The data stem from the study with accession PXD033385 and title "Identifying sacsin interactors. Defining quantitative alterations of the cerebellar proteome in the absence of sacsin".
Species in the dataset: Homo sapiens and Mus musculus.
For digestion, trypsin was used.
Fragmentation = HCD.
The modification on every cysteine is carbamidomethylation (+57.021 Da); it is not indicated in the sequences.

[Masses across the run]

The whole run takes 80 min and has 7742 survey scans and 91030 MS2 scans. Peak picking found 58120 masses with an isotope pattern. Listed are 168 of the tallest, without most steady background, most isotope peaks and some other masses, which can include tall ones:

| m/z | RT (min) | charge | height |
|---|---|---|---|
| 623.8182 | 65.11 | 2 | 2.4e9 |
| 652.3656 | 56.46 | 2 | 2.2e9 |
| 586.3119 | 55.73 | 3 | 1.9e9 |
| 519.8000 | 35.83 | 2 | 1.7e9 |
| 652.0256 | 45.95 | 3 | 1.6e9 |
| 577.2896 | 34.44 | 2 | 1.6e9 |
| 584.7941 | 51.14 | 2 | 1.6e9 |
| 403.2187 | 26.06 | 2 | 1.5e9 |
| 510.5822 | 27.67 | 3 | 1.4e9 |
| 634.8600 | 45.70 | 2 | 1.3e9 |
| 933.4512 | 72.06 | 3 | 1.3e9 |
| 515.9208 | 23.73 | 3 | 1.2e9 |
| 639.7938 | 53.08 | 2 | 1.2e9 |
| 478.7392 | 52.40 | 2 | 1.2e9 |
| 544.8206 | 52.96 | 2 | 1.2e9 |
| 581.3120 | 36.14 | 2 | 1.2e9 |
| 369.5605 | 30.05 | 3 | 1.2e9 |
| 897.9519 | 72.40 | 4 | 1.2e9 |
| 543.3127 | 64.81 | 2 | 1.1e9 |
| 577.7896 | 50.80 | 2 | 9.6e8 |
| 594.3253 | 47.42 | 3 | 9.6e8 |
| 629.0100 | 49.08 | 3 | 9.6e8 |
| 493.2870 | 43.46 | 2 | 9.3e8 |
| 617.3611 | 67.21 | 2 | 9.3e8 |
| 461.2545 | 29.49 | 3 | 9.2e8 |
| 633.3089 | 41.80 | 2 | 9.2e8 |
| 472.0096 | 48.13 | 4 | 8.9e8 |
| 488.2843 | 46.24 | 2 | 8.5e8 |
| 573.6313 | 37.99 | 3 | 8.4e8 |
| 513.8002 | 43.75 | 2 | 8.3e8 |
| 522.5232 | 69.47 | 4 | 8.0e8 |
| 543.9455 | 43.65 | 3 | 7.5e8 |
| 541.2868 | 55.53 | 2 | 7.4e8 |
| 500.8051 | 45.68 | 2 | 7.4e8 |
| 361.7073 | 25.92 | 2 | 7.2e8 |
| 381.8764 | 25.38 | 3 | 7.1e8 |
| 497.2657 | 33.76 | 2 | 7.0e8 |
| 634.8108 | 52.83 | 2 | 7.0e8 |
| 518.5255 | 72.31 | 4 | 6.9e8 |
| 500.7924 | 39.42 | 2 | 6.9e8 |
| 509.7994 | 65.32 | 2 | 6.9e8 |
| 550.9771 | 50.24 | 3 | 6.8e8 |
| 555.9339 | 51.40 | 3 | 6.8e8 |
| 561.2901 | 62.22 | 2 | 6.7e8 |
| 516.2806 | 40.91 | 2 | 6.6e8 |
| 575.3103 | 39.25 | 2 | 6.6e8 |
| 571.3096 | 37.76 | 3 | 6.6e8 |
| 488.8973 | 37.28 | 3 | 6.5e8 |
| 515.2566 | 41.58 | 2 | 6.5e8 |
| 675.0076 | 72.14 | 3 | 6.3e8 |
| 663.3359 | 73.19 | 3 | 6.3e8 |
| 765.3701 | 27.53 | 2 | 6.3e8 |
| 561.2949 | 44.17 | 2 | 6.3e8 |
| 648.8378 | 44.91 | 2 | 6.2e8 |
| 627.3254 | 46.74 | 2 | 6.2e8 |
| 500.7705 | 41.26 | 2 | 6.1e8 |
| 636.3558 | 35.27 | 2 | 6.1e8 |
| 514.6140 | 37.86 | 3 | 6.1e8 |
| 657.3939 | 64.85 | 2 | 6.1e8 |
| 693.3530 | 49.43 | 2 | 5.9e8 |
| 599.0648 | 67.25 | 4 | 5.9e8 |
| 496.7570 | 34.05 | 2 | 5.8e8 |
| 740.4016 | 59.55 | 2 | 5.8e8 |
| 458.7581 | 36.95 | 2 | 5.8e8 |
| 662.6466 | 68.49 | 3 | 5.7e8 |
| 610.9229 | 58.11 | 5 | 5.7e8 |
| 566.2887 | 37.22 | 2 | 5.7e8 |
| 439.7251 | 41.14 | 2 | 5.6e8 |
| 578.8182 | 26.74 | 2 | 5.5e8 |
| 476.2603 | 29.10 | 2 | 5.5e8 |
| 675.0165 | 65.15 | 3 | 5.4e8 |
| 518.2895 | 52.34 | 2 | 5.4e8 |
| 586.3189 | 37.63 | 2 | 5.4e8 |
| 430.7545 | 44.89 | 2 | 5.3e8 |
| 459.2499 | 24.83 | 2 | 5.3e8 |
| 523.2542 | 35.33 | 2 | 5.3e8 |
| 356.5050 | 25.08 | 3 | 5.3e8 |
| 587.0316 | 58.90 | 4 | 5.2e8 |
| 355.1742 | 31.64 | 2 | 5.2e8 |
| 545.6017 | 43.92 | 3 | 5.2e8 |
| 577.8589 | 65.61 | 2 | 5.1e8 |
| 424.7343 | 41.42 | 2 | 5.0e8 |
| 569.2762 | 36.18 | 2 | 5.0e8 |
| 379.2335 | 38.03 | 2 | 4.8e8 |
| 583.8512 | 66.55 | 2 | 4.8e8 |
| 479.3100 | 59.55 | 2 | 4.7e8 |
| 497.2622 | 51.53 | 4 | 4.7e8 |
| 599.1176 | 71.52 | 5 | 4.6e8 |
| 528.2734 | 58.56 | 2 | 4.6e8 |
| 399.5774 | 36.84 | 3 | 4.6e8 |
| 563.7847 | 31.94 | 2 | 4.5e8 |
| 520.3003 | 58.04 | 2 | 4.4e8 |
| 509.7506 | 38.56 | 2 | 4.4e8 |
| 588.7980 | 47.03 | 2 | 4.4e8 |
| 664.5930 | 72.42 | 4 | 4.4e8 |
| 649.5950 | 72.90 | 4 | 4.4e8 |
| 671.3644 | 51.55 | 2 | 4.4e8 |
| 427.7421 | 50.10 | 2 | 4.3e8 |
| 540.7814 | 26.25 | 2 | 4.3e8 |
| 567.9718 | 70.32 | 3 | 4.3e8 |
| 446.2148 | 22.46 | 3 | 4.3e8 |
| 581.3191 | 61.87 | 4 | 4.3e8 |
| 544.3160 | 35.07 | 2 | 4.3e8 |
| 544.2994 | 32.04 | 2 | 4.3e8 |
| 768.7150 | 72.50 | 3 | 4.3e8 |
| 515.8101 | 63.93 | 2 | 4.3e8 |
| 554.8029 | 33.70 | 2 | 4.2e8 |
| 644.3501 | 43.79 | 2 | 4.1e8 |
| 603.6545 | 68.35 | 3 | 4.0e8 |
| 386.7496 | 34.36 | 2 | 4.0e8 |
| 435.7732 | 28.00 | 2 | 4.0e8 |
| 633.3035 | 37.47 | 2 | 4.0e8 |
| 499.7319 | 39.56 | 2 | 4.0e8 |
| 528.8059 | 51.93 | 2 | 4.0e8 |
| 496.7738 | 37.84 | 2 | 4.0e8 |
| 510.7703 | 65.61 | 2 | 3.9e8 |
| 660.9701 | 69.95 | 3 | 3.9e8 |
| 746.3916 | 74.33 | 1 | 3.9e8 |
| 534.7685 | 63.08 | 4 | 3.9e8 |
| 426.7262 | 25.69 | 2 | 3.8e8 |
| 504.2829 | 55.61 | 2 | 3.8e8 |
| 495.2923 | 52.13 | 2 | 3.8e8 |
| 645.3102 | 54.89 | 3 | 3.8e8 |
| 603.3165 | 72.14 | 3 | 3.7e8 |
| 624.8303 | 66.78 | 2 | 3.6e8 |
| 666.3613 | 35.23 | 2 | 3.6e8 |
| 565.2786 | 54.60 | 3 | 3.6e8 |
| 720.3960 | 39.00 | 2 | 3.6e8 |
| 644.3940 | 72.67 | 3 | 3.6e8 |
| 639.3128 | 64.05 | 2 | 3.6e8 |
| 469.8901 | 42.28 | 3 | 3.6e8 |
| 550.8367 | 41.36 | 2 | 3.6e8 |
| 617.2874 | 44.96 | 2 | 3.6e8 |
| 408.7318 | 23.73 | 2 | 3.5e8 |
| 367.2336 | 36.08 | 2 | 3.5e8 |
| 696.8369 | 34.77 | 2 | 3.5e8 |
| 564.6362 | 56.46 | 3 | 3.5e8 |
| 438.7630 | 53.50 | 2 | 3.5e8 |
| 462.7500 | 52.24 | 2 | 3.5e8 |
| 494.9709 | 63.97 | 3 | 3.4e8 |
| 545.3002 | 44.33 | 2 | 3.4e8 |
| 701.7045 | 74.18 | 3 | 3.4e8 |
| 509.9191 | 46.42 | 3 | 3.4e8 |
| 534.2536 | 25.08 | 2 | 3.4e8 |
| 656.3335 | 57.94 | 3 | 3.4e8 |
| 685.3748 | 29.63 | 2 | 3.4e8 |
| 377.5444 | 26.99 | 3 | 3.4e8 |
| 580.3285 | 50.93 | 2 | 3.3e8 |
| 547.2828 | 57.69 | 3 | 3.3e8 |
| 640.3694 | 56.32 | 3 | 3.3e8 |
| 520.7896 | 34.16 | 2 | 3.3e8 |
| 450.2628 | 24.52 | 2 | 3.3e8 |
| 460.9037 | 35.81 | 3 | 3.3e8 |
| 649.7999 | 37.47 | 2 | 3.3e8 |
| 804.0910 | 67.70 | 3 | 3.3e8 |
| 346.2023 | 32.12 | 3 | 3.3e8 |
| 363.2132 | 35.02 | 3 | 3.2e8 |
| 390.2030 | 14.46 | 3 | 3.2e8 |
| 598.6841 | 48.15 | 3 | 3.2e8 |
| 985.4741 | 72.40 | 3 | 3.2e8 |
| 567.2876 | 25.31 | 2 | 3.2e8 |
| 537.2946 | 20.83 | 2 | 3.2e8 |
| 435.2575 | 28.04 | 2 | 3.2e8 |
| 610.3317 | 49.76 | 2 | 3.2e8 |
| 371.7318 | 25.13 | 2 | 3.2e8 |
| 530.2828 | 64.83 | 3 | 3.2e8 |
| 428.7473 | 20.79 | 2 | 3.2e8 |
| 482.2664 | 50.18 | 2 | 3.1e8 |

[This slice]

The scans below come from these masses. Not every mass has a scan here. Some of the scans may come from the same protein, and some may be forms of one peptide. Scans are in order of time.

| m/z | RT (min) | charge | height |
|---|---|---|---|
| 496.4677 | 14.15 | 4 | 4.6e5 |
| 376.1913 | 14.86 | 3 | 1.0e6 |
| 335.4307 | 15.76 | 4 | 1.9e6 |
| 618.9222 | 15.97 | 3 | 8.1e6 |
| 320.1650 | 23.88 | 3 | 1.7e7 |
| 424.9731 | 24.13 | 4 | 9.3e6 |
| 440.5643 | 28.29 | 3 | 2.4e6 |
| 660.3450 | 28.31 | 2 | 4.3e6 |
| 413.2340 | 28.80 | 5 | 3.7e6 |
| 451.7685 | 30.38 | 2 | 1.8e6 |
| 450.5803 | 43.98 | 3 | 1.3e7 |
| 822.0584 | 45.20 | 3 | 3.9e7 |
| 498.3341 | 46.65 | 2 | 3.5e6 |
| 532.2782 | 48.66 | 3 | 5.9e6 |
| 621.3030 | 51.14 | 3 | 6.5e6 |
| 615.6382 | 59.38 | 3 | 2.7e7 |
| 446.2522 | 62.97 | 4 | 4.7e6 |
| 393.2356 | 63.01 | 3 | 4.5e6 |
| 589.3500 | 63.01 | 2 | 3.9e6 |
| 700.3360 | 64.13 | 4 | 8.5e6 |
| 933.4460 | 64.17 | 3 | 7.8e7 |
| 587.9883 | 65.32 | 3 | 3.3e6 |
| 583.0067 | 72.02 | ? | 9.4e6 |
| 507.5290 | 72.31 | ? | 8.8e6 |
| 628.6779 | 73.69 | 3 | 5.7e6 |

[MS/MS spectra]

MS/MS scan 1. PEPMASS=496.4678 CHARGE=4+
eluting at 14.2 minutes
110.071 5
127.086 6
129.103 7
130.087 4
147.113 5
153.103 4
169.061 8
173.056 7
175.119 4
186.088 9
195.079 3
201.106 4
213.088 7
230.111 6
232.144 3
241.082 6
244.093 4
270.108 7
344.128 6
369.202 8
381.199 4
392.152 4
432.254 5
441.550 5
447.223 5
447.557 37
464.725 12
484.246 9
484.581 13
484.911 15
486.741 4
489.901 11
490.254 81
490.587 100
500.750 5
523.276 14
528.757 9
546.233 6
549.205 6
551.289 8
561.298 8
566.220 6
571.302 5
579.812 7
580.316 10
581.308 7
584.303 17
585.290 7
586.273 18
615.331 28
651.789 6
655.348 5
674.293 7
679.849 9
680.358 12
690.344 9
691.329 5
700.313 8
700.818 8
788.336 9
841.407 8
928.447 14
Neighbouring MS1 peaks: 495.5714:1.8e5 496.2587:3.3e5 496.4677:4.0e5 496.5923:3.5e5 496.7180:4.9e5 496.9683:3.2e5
Possible identities:
  GQGPDEPMDGASGENEHKK [secure]
Peak assignments: H immonium 110.071; y1-H2O 129.103; y1-NH3 130.087; y1 147.113; b2-NH3 169.061; b2 186.088; y8^2+ 464.725; y10^2+ 528.757; b6-H2O 566.220; y11^2+ 586.273; y12^2+ 651.789; y5 655.348; y13^2+ 700.313; y13^2+ isotope 700.818; y7 841.407; y8 928.447

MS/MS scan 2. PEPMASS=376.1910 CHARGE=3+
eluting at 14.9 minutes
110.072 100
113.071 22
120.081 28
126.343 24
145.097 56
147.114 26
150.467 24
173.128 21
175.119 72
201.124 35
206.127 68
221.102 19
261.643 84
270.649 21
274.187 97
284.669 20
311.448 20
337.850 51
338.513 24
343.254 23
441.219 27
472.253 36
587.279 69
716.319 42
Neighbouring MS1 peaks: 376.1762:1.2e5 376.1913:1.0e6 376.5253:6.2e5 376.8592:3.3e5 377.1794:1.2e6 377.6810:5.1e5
Possible identities:
  DLRSDEHVR [secure]
Peak assignments: H immonium 110.072; y1 175.119; a2 201.124; y3^2+ 206.127; y4-H2O^2+ 261.643; y4^2+ 270.649; y2 274.187; y8^3+ 337.850; y7-NH3^2+ 441.219; b4 472.253; b5 587.279; b6 716.319

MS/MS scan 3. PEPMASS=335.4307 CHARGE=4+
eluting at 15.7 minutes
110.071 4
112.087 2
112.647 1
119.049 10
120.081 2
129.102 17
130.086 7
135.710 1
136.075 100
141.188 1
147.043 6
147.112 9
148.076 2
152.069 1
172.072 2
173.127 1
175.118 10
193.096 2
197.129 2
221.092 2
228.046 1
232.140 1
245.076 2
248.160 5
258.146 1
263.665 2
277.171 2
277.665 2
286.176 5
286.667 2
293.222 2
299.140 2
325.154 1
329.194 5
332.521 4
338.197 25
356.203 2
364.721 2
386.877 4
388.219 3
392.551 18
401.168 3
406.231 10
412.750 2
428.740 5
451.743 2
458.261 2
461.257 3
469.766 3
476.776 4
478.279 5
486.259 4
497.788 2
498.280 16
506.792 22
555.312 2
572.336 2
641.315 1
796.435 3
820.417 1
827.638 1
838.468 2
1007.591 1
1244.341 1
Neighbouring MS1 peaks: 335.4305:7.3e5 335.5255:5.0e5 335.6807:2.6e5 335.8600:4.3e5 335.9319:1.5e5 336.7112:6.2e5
Possible identities:
  YYGNIRPSGRR [secure]
Peak assignments: R-NH3 immonium 112.087; y3^3+ 130.086; Y immonium 136.075; GN internal 172.072; y1 175.118; YG-CO internal 193.096; YG internal 221.092; y5-H2O^2+ 277.665; y5^2+ 286.667; a2 299.140; y9^3+ 338.197; y6-NH3^2+ 356.203; y6^2+ 364.721; y10^3+ 392.551; y7-NH3^2+ 412.750; y8-NH3^2+ 469.766; y8^2+ 478.279; y9-H2O^2+ 497.788; y9-NH3^2+ 498.280; y9^2+ 506.792; y5 572.336

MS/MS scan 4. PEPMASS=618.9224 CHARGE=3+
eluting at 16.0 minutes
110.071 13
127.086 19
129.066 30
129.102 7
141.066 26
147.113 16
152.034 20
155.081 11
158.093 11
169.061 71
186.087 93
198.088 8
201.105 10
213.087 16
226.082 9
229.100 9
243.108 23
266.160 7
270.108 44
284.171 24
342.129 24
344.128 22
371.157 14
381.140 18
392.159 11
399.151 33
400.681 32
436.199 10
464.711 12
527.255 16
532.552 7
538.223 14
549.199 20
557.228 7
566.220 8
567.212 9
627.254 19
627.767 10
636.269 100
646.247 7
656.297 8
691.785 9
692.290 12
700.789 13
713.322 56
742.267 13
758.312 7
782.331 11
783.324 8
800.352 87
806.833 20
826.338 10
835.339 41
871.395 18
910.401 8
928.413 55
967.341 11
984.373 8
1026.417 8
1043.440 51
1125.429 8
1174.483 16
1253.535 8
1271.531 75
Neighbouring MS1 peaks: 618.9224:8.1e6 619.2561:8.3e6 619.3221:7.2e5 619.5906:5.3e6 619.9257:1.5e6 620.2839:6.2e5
Relative to scan 1, the neutral mass is about 128.10 Da lighter. Shared peaks include that scan's b2 and y1. Shifted by that mass, divided by the ion's charge: that scan's y5 to 527.255 (y4 here), y7 to 713.322 (y6 here), y8 to 800.352 (y7 here), y8^2+ to 400.681 (y7^2+ here), y10^2+ to 464.711 (y9^2+ here).
Possible identities:
  GQGPDEPMDGASGENEHK [secure]
Peak assignments: H immonium 110.071; GP-CO internal 127.086; GA internal 129.066; y1-H2O 129.102; y1 147.113; GP internal 155.081; a2 158.093; b2-NH3 169.061; b2 186.087; PM-CO internal 201.105; PD internal 213.087; b3-NH3 226.082; PM internal 229.100; b3 243.108; y2-H2O 266.160; GPD internal 270.108; y2 284.171; PDE internal 342.129; PMD internal 344.128; GPDE internal 399.151; y7^2+ 400.681; y8^2+ 436.199; y9^2+ 464.711; y4 527.255; y15^3+ 538.223; y16^3+ 557.228; b6-H2O 566.220; b6-NH3 567.212; y12-NH3^2+ 627.767; y12^2+ 636.269; y5 656.297; y13-H2O^2+ 691.785; y13-H2O^2+ isotope 692.290; y13^2+ 700.789; y6 713.322; y14^2+ 758.312; y7-H2O 782.331; y7-NH3 783.324; y7 800.352; y15^2+ 806.833; y16-H2O^2+ 826.338; y16^2+ 835.339; y8 871.395; y9-H2O 910.401; y9 928.413; b10-NH3 967.341; b10 984.373; y10-NH3 1026.417; y10 1043.440; b12-NH3 1125.429; y11 1174.483; y12-H2O 1253.535; y12 1271.531

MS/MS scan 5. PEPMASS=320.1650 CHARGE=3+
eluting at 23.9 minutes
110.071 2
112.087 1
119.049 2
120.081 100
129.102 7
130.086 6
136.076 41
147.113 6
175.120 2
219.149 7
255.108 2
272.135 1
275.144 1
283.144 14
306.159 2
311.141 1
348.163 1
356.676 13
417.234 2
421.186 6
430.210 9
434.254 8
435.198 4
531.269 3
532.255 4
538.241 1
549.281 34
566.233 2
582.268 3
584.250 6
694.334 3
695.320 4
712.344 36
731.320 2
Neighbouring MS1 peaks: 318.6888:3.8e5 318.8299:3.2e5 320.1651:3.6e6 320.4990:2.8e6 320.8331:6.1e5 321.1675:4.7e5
Possible identities:
  VFYDRMK [secure]
Peak assignments: R-NH3 immonium 112.087; F immonium 120.081; y1-H2O 129.102; y1-NH3 130.086; Y immonium 136.076; y1 147.113; a2 219.149; DR internal 272.135; y4^2+ 275.144; FY-CO internal 283.144; FY internal 311.141; y5-NH3^2+ 348.163; y5^2+ 356.676; y6^2+ 430.210; y3 434.254; YDR internal 435.198; y4-H2O 531.269; y4-NH3 532.255; y4 549.281; FYDR internal 582.268; y5-H2O 694.334; y5-NH3 695.320; y5 712.344

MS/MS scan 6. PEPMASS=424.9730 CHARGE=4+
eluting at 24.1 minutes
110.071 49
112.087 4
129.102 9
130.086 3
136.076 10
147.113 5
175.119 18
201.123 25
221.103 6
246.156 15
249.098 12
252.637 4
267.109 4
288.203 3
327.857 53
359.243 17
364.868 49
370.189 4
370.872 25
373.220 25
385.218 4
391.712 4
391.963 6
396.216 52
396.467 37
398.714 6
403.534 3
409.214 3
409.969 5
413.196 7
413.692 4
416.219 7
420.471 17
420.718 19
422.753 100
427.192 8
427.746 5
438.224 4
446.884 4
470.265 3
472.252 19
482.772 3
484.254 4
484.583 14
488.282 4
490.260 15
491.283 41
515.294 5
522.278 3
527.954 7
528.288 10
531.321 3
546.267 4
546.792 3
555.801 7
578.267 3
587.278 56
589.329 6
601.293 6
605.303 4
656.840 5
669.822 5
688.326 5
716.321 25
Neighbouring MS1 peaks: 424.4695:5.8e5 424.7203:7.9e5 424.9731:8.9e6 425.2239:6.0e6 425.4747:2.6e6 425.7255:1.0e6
Compared with scan 2, the neutral mass is about 570.31 Da heavier. Recurring here: scan 2's b4, b5, b6 and y1. Moved by the same mass, divided by the ion's charge: scan 2's y3^2+ to 491.283 (y8^2+ here), y4^2+ to 555.801 (y9^2+ here), y8^3+ to 527.954 (y13^3+ here).
Possible identities:
  DLRSDEHVRTELAR [secure]
Peak assignments: H immonium 110.071; R-NH3 immonium 112.087; y1 175.119; a2 201.123; y2 246.156; EH-H2O internal 249.098; EH internal 267.109; y8^3+ 327.857; y3 359.243; b9^3+ 370.189; y9^3+ 370.872; y6^2+ 373.220; b3 385.218; y13^4+ 396.216; y13^4+ isotope 396.467; y10^3+ 409.214; precursor-H2O^4+ 420.471; precursor-NH3^4+ 420.718; y7^2+ 422.753; b7^2+ 427.192; y11^3+ 438.224; b11^3+ 446.884; b4 472.252; y8-NH3^2+ 482.772; b12^3+ 484.583; y4 488.282; y12^3+ 490.260; y8^2+ 491.283; EHVR internal 522.278; y13^3+ 527.954; y13^3+ isotope 528.288; b9-NH3^2+ 546.267; y9^2+ 555.801; b5 587.278; y5 589.329; b10^2+ 605.303; y11^2+ 656.840; b11^2+ 669.822; a6 688.326; b6 716.321

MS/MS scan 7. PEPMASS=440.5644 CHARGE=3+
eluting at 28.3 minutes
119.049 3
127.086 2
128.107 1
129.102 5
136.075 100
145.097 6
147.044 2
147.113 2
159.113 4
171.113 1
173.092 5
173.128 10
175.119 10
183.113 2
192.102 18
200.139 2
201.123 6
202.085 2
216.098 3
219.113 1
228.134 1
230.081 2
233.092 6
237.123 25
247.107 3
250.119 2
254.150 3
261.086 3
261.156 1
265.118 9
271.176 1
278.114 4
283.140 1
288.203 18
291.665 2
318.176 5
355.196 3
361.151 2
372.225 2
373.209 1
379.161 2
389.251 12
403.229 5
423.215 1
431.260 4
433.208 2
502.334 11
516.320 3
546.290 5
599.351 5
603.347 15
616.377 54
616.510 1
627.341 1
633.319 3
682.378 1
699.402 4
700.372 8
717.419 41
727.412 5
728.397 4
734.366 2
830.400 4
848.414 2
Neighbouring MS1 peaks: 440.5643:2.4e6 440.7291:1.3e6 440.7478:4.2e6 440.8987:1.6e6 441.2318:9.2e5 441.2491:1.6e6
Possible identities:
  ATVTVNTSDLGNK [probable]
Peak assignments: y1-H2O 129.102; a2 145.097; y1 147.113; b2 173.092; b3-H2O 254.150; y2 261.156; y3 318.176; b4-H2O 355.196; b4 373.209; y4 431.260; y5 546.290; y6 633.319; y7 734.366; y8-H2O 830.400; y8 848.414
Likely also present: YTNLTLR/2 at m/z 440.75, with y1 175.119; b2 265.118; y2 288.203; b3 379.161; y3 389.251; y4 502.334; y5 616.377

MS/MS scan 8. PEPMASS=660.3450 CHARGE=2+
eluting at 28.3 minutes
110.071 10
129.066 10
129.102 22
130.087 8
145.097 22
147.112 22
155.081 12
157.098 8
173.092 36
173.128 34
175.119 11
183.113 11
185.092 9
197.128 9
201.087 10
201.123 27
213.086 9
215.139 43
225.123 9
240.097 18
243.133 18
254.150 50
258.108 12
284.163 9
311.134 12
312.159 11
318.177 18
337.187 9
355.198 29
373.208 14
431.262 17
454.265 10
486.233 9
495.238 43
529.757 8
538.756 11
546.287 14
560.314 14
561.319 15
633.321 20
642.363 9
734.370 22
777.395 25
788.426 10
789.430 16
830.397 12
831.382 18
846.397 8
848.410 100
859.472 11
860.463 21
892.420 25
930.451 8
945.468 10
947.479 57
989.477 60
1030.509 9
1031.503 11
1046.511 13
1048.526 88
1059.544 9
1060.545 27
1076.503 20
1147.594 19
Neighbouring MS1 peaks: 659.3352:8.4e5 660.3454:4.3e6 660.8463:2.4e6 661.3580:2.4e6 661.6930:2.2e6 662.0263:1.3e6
Same neutral mass as scan 7, at another charge and at about the same time. Shared peaks include scan 7's b4, y1, y3, y4, y5, y6, y7 and y8.
Possible identities:
  ATVTVNTSDLGNK [secure]
Peak assignments: y1-H2O 129.102; y1-NH3 130.087; a2 145.097; y1 147.112; b2-H2O 155.081; b2 173.092; TV-CO internal 173.128; TV-H2O internal 183.113; TV internal 201.123; b3-H2O 254.150; y3 318.177; b4-H2O 355.198; b4 373.208; y4 431.262; b5-H2O 454.265; y5 546.287; y6 633.321; y7 734.370; y8-H2O 830.397; y8-NH3 831.382; y8 848.410; y9-NH3 930.451; y9 947.479; y10-H2O 1030.509; y10-NH3 1031.503; y10 1048.526; y11 1147.594
Likely also present: ELSPDGTMNQVK/2 at m/z 659.82, with b2 243.133; y7 777.395; y8 892.420; y9 989.477; y10 1076.503

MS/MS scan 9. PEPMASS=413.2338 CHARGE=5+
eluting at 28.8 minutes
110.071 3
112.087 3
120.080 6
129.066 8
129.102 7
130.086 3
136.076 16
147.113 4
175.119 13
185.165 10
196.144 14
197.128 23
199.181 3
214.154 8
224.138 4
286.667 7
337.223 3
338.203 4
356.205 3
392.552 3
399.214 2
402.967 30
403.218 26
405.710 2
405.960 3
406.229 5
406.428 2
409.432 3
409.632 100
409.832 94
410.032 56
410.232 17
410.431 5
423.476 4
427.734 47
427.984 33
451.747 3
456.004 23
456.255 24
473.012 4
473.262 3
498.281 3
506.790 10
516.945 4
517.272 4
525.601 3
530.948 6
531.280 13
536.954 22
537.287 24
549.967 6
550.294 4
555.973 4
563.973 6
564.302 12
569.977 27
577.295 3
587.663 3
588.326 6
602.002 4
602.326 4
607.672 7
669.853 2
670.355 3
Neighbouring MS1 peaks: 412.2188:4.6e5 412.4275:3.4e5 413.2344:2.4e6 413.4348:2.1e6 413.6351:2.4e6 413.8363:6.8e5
Against scan 3, this peptide measures about 723.44 Da heavier. Shared peaks include that scan's y1, y3^3+, y5^2+, y9^2+ and y10^3+.
Possible identities:
  QILVNRYYGNIRPSGRR [secure]
Peak assignments: R-NH3 immonium 112.087; y3^3+ 130.086; Y immonium 136.076; y1 175.119; a2 214.154; b2-H2O 224.138; y5^2+ 286.667; b3-H2O 337.223; y6-NH3^2+ 356.205; y10^3+ 392.552; precursor-H2O^5+ 409.632; precursor-NH3^5+ 409.832; precursor-NH3^5+ isotope 410.032; precursor-NH3^5+ 2nd isotope 410.232; precursor-NH3^5+ 3rd isotope 410.431; y9-NH3^2+ 498.281; y9^2+ 506.790; b8-NH3^2+ 517.272; y13^3+ 536.954; y13^3+ isotope 537.287; y14^3+ 569.977; y10^2+ 588.326; y15^3+ 607.672; y11^2+ 669.853; y11^2+ isotope 670.355

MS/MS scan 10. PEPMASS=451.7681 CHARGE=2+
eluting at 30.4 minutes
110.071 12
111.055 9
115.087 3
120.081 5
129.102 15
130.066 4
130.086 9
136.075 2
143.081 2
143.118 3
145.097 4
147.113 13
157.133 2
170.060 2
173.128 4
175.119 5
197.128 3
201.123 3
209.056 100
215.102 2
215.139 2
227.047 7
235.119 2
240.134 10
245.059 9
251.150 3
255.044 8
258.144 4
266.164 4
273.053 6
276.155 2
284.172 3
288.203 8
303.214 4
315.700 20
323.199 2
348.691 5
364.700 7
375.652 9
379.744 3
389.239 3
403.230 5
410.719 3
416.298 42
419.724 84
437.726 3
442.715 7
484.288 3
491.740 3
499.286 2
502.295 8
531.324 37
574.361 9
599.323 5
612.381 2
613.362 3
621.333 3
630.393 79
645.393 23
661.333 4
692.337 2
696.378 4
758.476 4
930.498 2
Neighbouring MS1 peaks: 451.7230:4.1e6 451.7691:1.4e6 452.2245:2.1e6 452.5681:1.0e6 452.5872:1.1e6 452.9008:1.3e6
Possible identities:
  GSIAGKLEK [probable]
Peak assignments: y1-H2O 129.102; y1-NH3 130.086; y1 147.113; b3-H2O 240.134; b3 258.144; y2 276.155; y6^2+ 323.199; y7^2+ 379.744; y3 389.239; y5 574.361; y6 645.393; y7 758.476

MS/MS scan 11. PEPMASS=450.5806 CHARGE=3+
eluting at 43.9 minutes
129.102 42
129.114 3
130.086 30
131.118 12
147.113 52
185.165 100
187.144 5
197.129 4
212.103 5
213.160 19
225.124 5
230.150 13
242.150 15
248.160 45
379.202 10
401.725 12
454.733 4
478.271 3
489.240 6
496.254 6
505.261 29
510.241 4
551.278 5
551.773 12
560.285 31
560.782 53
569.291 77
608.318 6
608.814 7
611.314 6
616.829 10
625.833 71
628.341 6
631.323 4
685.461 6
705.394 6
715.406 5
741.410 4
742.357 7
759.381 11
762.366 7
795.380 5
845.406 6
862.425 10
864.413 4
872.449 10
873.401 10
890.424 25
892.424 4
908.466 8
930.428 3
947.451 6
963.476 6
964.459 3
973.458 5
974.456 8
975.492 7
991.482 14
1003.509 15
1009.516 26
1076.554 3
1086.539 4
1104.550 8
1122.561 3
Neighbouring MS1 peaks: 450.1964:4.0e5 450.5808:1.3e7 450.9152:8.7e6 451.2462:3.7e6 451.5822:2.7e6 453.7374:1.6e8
Possible identities:
  VLQTLREMMTK [secure]
Peak assignments: y1-H2O 129.102; R immonium 129.114; y1-NH3 130.086; y1 147.113; a2 185.165; b2 213.160; y2-H2O 230.150; LQ internal 242.150; y2 248.160; y3 379.202; y8-H2O^2+ 496.254; y8^2+ 505.261; y4 510.241; y9-H2O^2+ 560.285; y9-NH3^2+ 560.782; y9^2+ 569.291; y10-H2O^2+ 616.829; y10^2+ 625.833; y6 795.380; y7 908.466; y8 1009.516

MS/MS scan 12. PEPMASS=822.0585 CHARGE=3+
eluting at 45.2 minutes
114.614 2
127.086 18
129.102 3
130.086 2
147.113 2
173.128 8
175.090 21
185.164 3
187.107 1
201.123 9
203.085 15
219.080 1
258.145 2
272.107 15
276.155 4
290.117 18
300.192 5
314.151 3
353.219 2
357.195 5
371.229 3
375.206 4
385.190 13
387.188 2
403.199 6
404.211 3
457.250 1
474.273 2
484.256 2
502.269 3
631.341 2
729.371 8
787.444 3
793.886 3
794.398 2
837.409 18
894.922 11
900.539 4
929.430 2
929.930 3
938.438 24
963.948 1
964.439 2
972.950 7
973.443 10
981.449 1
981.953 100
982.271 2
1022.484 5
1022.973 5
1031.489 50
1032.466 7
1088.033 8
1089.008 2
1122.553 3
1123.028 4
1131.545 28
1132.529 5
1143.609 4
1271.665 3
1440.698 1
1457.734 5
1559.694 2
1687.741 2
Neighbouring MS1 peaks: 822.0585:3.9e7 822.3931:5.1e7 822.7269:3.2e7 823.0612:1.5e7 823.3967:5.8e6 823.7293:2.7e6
Possible identities:
  AMSLVSSDSEGEQNELRNLQEK [secure]
Peak assignments: y1-H2O 129.102; y1-NH3 130.086; y1 147.113; SL-CO internal 173.128; a2 175.090; VS internal 187.107; SL internal 201.123; b2 203.085; MS internal 219.080; y2-H2O 258.145; b3-H2O 272.107; y2 276.155; b3 290.117; SLV internal 300.192; a4 375.206; b4-H2O 385.190; y3-NH3 387.188; b4 403.199; y3 404.211; a5 474.273; b5-H2O 484.256; b5 502.269; y5 631.341; y12^2+ 729.371; y6 787.444; y13^2+ 793.886; y14^2+ 837.409; y15^2+ 894.922; y16-H2O^2+ 929.430; y16-NH3^2+ 929.930; y16^2+ 938.438; y17-H2O^2+ 972.950; y17-NH3^2+ 973.443; y17^2+ 981.953; y18-NH3^2+ 1022.973; y18^2+ 1031.489; y19^2+ 1088.033; y20-NH3^2+ 1123.028; y20^2+ 1131.545; y9 1143.609; y10 1271.665; y12-NH3 1440.698; y12 1457.734

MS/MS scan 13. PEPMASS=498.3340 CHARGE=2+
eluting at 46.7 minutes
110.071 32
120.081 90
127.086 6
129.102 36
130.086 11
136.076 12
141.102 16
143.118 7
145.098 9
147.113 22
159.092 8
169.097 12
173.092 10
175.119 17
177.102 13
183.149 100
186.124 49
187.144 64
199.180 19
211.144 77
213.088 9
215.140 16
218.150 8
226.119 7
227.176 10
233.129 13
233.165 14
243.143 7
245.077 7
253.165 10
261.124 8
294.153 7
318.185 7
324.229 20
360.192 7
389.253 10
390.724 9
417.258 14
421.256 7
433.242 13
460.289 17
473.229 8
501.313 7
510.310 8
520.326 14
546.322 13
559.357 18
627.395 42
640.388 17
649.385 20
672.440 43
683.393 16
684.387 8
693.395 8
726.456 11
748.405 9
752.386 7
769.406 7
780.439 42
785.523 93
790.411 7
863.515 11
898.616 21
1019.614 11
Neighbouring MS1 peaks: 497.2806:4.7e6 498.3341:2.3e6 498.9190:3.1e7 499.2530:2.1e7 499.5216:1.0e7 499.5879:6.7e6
Possible identities:
  PIILVANKK [secure]
Peak assignments: y1-H2O 129.102; y1-NH3 130.086; y1 147.113; a2 183.149; b2 211.144; b3 324.229; y3 389.253; y4 460.289; y5 559.357; y6 672.440; y7 785.523; y8 898.616

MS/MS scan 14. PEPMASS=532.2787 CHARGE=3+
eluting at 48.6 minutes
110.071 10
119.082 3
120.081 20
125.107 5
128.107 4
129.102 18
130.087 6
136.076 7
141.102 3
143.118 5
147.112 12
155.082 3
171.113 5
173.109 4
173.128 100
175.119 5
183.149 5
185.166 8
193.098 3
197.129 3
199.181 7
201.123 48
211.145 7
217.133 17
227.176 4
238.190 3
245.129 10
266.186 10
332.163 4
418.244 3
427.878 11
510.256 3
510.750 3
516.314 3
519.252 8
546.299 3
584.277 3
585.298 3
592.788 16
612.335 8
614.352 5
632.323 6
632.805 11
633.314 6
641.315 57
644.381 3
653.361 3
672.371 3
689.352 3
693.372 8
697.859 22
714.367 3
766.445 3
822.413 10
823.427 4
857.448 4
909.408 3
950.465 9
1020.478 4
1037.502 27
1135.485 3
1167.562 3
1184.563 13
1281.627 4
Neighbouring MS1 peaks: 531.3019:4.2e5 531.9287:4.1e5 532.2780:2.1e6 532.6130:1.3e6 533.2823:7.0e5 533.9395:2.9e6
Possible identities:
  TVLPFSQEFQRDK [secure]
Peak assignments: F immonium 120.081; y1-H2O 129.102; y1-NH3 130.087; y1 147.112; a2 173.128; LP-CO internal 183.149; b2 201.123; LP internal 211.145; PF-CO internal 217.133; PF internal 245.129; PFS internal 332.163; y3 418.244; y10^3+ 427.878; y8-H2O^2+ 510.256; y8-NH3^2+ 510.750; y8^2+ 519.252; y4 546.299; y9-NH3^2+ 584.277; y9^2+ 592.788; y10-NH3^2+ 632.805; y10^2+ 641.315; y11-NH3^2+ 689.352; y5 693.372; y11^2+ 697.859; y6 822.413; y7 950.465; y8-NH3 1020.478; y8 1037.502; y9-NH3 1167.562; y9 1184.563; y10 1281.627

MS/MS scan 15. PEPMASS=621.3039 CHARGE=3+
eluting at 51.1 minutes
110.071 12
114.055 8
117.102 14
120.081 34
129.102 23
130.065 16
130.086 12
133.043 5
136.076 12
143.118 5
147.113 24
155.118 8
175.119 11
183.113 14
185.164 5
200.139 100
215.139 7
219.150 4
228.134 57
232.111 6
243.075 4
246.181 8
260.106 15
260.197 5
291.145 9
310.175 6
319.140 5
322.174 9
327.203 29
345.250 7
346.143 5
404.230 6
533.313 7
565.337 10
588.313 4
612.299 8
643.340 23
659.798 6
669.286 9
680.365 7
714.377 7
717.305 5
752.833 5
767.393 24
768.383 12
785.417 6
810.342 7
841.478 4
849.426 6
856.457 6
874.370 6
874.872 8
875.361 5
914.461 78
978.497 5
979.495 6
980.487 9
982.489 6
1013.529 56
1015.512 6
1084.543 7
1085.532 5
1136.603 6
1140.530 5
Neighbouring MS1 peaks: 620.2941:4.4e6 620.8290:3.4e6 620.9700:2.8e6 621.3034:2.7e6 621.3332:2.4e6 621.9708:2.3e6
Possible identities:
  GGGFLPM[Oxidation]TPMAAAPEGNVK at M+1 [favoured]
  GGGFLP[Oxidation]MTPMAAAPEGNVK at M+1 [outside chance]
  GGGFLPMTPM[Oxidation]AAAPEGNVK at M+1 [outside chance]
The doubt is over which residue is modified.
Peak assignments (top candidate): F immonium 120.081; y1-H2O 129.102; y1-NH3 130.086; y1 147.113; y2 246.181; a4 291.145; b4 319.140; y6^2+ 322.174; PM[Oxidation]T internal 346.143; y6 643.340; y7 714.377; y8-NH3 768.383; y8 785.417; y9 856.457; y11 1084.543

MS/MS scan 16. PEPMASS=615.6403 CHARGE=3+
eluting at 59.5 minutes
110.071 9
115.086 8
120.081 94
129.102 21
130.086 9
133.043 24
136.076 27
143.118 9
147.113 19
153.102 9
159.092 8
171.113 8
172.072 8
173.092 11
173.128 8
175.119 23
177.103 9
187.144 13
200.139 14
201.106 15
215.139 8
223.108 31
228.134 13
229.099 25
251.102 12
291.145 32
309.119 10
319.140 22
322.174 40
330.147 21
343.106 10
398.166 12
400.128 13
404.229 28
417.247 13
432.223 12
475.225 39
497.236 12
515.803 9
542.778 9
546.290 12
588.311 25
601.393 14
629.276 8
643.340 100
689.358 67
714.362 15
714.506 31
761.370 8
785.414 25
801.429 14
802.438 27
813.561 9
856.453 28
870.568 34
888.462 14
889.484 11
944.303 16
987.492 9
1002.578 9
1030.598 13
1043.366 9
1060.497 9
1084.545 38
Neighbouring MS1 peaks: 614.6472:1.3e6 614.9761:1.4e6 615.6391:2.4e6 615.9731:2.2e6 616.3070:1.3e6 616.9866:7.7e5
Possible identities:
  GGGFLPMTPMAAAPEGNVK [secure]
Peak assignments: F immonium 120.081; y1-H2O 129.102; y1-NH3 130.086; y1 147.113; b3 172.072; a4 291.145; b4 319.140; y6^2+ 322.174; PMT internal 330.147; PEGN internal 398.166; a5 404.229; y4 417.247; b5 432.223; PEGNV internal 497.236; y11^2+ 542.778; y5 546.290; PMTPMA internal 629.276; y6 643.340; b8 761.370; y8 785.414; y9 856.453; y10 987.492; b11 1060.497; y11 1084.545

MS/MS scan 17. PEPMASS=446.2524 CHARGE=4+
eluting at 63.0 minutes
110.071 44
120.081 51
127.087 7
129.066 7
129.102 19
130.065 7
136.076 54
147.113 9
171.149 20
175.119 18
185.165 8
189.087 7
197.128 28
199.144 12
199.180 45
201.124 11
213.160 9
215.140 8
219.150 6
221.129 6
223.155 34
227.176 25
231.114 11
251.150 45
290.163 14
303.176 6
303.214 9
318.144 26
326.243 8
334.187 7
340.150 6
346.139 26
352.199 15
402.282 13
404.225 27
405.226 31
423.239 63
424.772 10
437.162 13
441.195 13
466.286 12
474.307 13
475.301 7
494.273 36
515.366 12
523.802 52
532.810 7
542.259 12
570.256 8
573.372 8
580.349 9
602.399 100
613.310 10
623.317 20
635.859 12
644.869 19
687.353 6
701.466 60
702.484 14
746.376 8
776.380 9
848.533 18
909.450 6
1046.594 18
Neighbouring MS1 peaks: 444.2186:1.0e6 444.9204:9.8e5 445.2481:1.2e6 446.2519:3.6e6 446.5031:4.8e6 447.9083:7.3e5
Possible identities:
  HITAAEIDT[Dehydrated]FVSLVRK [favoured]
  HITAAEID[Dehydrated]TFVSLVRK [outside chance]
The doubt is over which residue is modified.
Peak assignments (top candidate): H immonium 110.071; F immonium 120.081; y1-H2O 129.102; y1 147.113; LV-CO internal 185.165; IT-H2O internal 197.128; SL internal 201.124; LV internal 213.160; IT internal 215.140; a2 223.155; T[Dehydrated]F internal 231.114; b2 251.150; y2 303.214; b3-H2O 334.187; DT[Dehydrated]F internal 346.139; b3 352.199; y3 402.282; b4-H2O 405.226; b4 423.239; y7^2+ 424.772; EIDT[Dehydrated] internal 441.195; y8^2+ 466.286; b5 494.273; y4 515.366; y9^2+ 523.802; y10^2+ 580.349; y5 602.399; b6 623.317; y11-H2O^2+ 635.859; y11^2+ 644.869; y6 701.466; y7 848.533; y9 1046.594

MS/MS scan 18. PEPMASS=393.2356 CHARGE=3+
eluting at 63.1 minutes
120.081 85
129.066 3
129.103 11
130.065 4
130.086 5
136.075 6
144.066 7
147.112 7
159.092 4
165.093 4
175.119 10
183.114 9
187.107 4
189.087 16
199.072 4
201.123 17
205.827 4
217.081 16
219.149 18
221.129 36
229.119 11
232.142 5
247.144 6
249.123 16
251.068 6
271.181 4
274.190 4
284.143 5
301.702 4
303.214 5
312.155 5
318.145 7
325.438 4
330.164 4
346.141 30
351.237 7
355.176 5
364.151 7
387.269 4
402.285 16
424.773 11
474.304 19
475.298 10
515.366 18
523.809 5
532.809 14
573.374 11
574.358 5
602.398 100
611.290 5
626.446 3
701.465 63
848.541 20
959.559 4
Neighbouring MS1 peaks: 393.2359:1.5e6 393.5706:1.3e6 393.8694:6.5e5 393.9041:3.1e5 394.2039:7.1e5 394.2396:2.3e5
Possible identities:
  IDTFVSLVRK [secure]
Peak assignments: F immonium 120.081; y1-H2O 129.103; y1-NH3 130.086; y1 147.112; VS internal 187.107; DT-CO internal 189.087; DT-H2O internal 199.072; a2 201.123; DT internal 217.081; FV-CO internal 219.149; TF-CO internal 221.129; b2 229.119; FV internal 247.144; TF internal 249.123; y5^2+ 301.702; y2 303.214; b3-H2O 312.155; b3 330.164; DTF-H2O internal 346.141; y6^2+ 351.237; DTF internal 364.151; y3 402.285; y7^2+ 424.773; y8^2+ 475.298; y4 515.366; y9-H2O^2+ 523.809; y9^2+ 532.809; y5 602.398; y6 701.465; y7 848.541

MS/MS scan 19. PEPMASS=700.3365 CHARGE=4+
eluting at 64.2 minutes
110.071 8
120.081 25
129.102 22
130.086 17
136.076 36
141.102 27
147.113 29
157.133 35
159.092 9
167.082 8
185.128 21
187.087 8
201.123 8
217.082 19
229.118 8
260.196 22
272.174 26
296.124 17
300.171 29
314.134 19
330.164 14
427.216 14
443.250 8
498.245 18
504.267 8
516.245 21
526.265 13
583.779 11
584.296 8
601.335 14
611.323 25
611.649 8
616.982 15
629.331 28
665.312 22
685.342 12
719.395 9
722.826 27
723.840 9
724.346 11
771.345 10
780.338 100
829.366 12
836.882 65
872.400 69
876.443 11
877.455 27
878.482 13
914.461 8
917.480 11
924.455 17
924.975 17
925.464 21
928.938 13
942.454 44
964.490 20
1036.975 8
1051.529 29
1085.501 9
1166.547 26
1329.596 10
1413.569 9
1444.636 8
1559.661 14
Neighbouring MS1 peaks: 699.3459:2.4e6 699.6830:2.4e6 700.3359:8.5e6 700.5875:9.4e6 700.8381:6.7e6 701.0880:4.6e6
Possible identities:
  LWSEIPSEIAIDDYDSSGTSKDEIK [secure]
Peak assignments: y1-H2O 129.102; y1-NH3 130.086; Y immonium 136.076; y1 147.113; IA-CO internal 157.133; W immonium 159.092; IA internal 185.128; ID-CO internal 201.123; SE internal 217.082; ID internal 229.118; y2 260.196; a2 272.174; PSE-H2O internal 296.124; b2 300.171; PSE internal 314.134; SEI internal 330.164; SEIP internal 427.216; y4 504.267; b4 516.245; y10^2+ 526.265; y11^2+ 583.779; a5 601.335; b5-H2O 611.323; b5 629.331; y12^2+ 665.312; y6 719.395; y13^2+ 722.826; y14^2+ 780.338; y15^2+ 836.882; y16^2+ 872.400; y8 877.455; a8 914.461; b8-H2O 924.455; y17^2+ 928.938; b8 942.454; y9 964.490; y19^2+ 1036.975; y10 1051.529; y20^2+ 1085.501; y11 1166.547; y13 1444.636; y14 1559.661

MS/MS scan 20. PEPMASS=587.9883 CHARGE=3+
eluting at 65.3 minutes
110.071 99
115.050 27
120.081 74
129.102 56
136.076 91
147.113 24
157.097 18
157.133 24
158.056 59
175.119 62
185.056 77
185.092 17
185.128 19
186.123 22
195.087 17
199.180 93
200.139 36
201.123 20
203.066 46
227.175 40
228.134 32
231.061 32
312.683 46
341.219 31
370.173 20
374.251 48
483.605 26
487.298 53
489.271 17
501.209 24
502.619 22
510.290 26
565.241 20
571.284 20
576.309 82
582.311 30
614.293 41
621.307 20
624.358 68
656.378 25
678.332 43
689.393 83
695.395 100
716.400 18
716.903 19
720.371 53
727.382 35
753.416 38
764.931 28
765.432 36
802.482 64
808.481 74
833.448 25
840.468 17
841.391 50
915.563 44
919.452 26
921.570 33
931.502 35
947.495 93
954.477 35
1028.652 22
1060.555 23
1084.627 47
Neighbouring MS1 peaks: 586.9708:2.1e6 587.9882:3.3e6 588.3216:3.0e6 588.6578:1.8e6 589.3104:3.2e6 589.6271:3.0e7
Possible identities:
  [Carbamyl]-NVGHNIYILAHQLAR [probable]
Peak assignments: H immonium 110.071; Y immonium 136.076; b1 158.056; y1 175.119; y5^2+ 312.683; y12^3+ 483.605; y4 487.298; y13^3+ 502.619; b5 565.241; precursor-NH3^3+ 582.311; y5 624.358; y11^2+ 656.378; b6 678.332; y6 695.395; y12-NH3^2+ 716.400; y12-NH3^2+ isotope 716.903; y13^2+ 753.416; y7 808.481; b7 841.391; y8 921.570; b8 954.477; y9 1084.627

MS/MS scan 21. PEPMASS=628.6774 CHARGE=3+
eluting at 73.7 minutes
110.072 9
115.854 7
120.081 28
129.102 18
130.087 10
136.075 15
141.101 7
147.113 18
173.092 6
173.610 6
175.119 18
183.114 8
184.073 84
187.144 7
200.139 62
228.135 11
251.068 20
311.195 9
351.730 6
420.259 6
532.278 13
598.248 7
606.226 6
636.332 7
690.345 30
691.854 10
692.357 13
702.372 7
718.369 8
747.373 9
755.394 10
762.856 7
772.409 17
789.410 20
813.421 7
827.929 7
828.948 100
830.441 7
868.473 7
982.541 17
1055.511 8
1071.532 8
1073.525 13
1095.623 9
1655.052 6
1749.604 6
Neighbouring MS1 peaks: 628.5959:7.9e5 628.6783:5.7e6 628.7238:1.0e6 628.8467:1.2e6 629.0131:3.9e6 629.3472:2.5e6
Possible identities:
  NIIERLQDIVSALEDR [probable]
Peak assignments: y1 175.119; a2 200.139; b2 228.135; y4 532.278; y6 690.345; y13^2+ 772.409; y7 789.410; y14^2+ 828.948; b8 982.541; b9 1095.623

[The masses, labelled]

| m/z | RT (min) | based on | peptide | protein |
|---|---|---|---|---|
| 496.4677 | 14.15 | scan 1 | GQGPDEPMDGASGENEHKK | Itpr1 |
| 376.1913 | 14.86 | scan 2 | DLRSDEHVR | Rhob |
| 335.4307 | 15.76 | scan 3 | YYGNIRPSGRR | Itpr1 |
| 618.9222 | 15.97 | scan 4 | GQGPDEPMDGASGENEHK | Itpr1 |
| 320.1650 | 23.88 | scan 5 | VFYDRMK | Itpr1 |
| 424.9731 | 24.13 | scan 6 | DLRSDEHVRTELAR | Rhob |
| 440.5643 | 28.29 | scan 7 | ATVTVNTSDLGNK | Itpr1 |
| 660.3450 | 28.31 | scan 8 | ATVTVNTSDLGNK | Itpr1 |
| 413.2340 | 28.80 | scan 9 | QILVNRYYGNIRPSGRR | Itpr1 |
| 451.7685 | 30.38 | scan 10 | GSIAGKLEK | Itpr1 |
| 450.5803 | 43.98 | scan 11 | VLQTLREMMTK | Itpr1 |
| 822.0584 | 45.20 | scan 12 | AMSLVSSDSEGEQNELRNLQEK | Itpr1 |
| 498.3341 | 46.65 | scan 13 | PIILVANKK | Rhob |
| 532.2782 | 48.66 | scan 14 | TVLPFSQEFQRDK | Cyfip1 |
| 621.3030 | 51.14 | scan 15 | GGGFLPM[Oxidation]TPMAAAPEGNVK at M+1 (site uncertain) | Itpr1 |
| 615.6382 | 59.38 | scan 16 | GGGFLPMTPMAAAPEGNVK | Itpr1 |
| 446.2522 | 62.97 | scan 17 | HITAAEIDT[Dehydrated]FVSLVRK (site uncertain) | Itpr1 |
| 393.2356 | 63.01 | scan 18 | IDTFVSLVRK | Itpr1 |
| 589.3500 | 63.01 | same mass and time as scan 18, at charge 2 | IDTFVSLVRK | Itpr1 |
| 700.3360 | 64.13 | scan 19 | LWSEIPSEIAIDDYDSSGTSKDEIK | Itpr1 |
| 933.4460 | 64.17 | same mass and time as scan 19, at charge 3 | LWSEIPSEIAIDDYDSSGTSKDEIK | Itpr1 |
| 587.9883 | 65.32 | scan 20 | [Carbamyl]-NVGHNIYILAHQLAR | Itpr1 |
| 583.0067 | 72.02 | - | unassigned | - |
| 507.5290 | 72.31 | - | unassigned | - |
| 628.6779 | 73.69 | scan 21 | NIIERLQDIVSALEDR | Itpr1 |

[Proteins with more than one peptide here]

- Scans 1, 3, 4, 5, 7, 8, 9, 10, 11, 12, 15, 16, 17, 18, 19, 20 and 21: 15 peptides of Inositol 1,4,5-trisphosphate-gated calcium channel ITPR1 (Itpr1, P11881). These scans cover residues 454-462, 609-624, 806-830, 938-956, 1136-1154, 1598-1613, 1674-1684, 1737-1753, 1858-1864, 1872-1884, 2150-2164 and 2679-2700 of its 2749 residues.
- Scans 2, 6 and 13: 3 peptides of Rho-related GTP-binding protein RhoB (Rhob, P62746). These scans cover residues 111-133 of its 196 residues.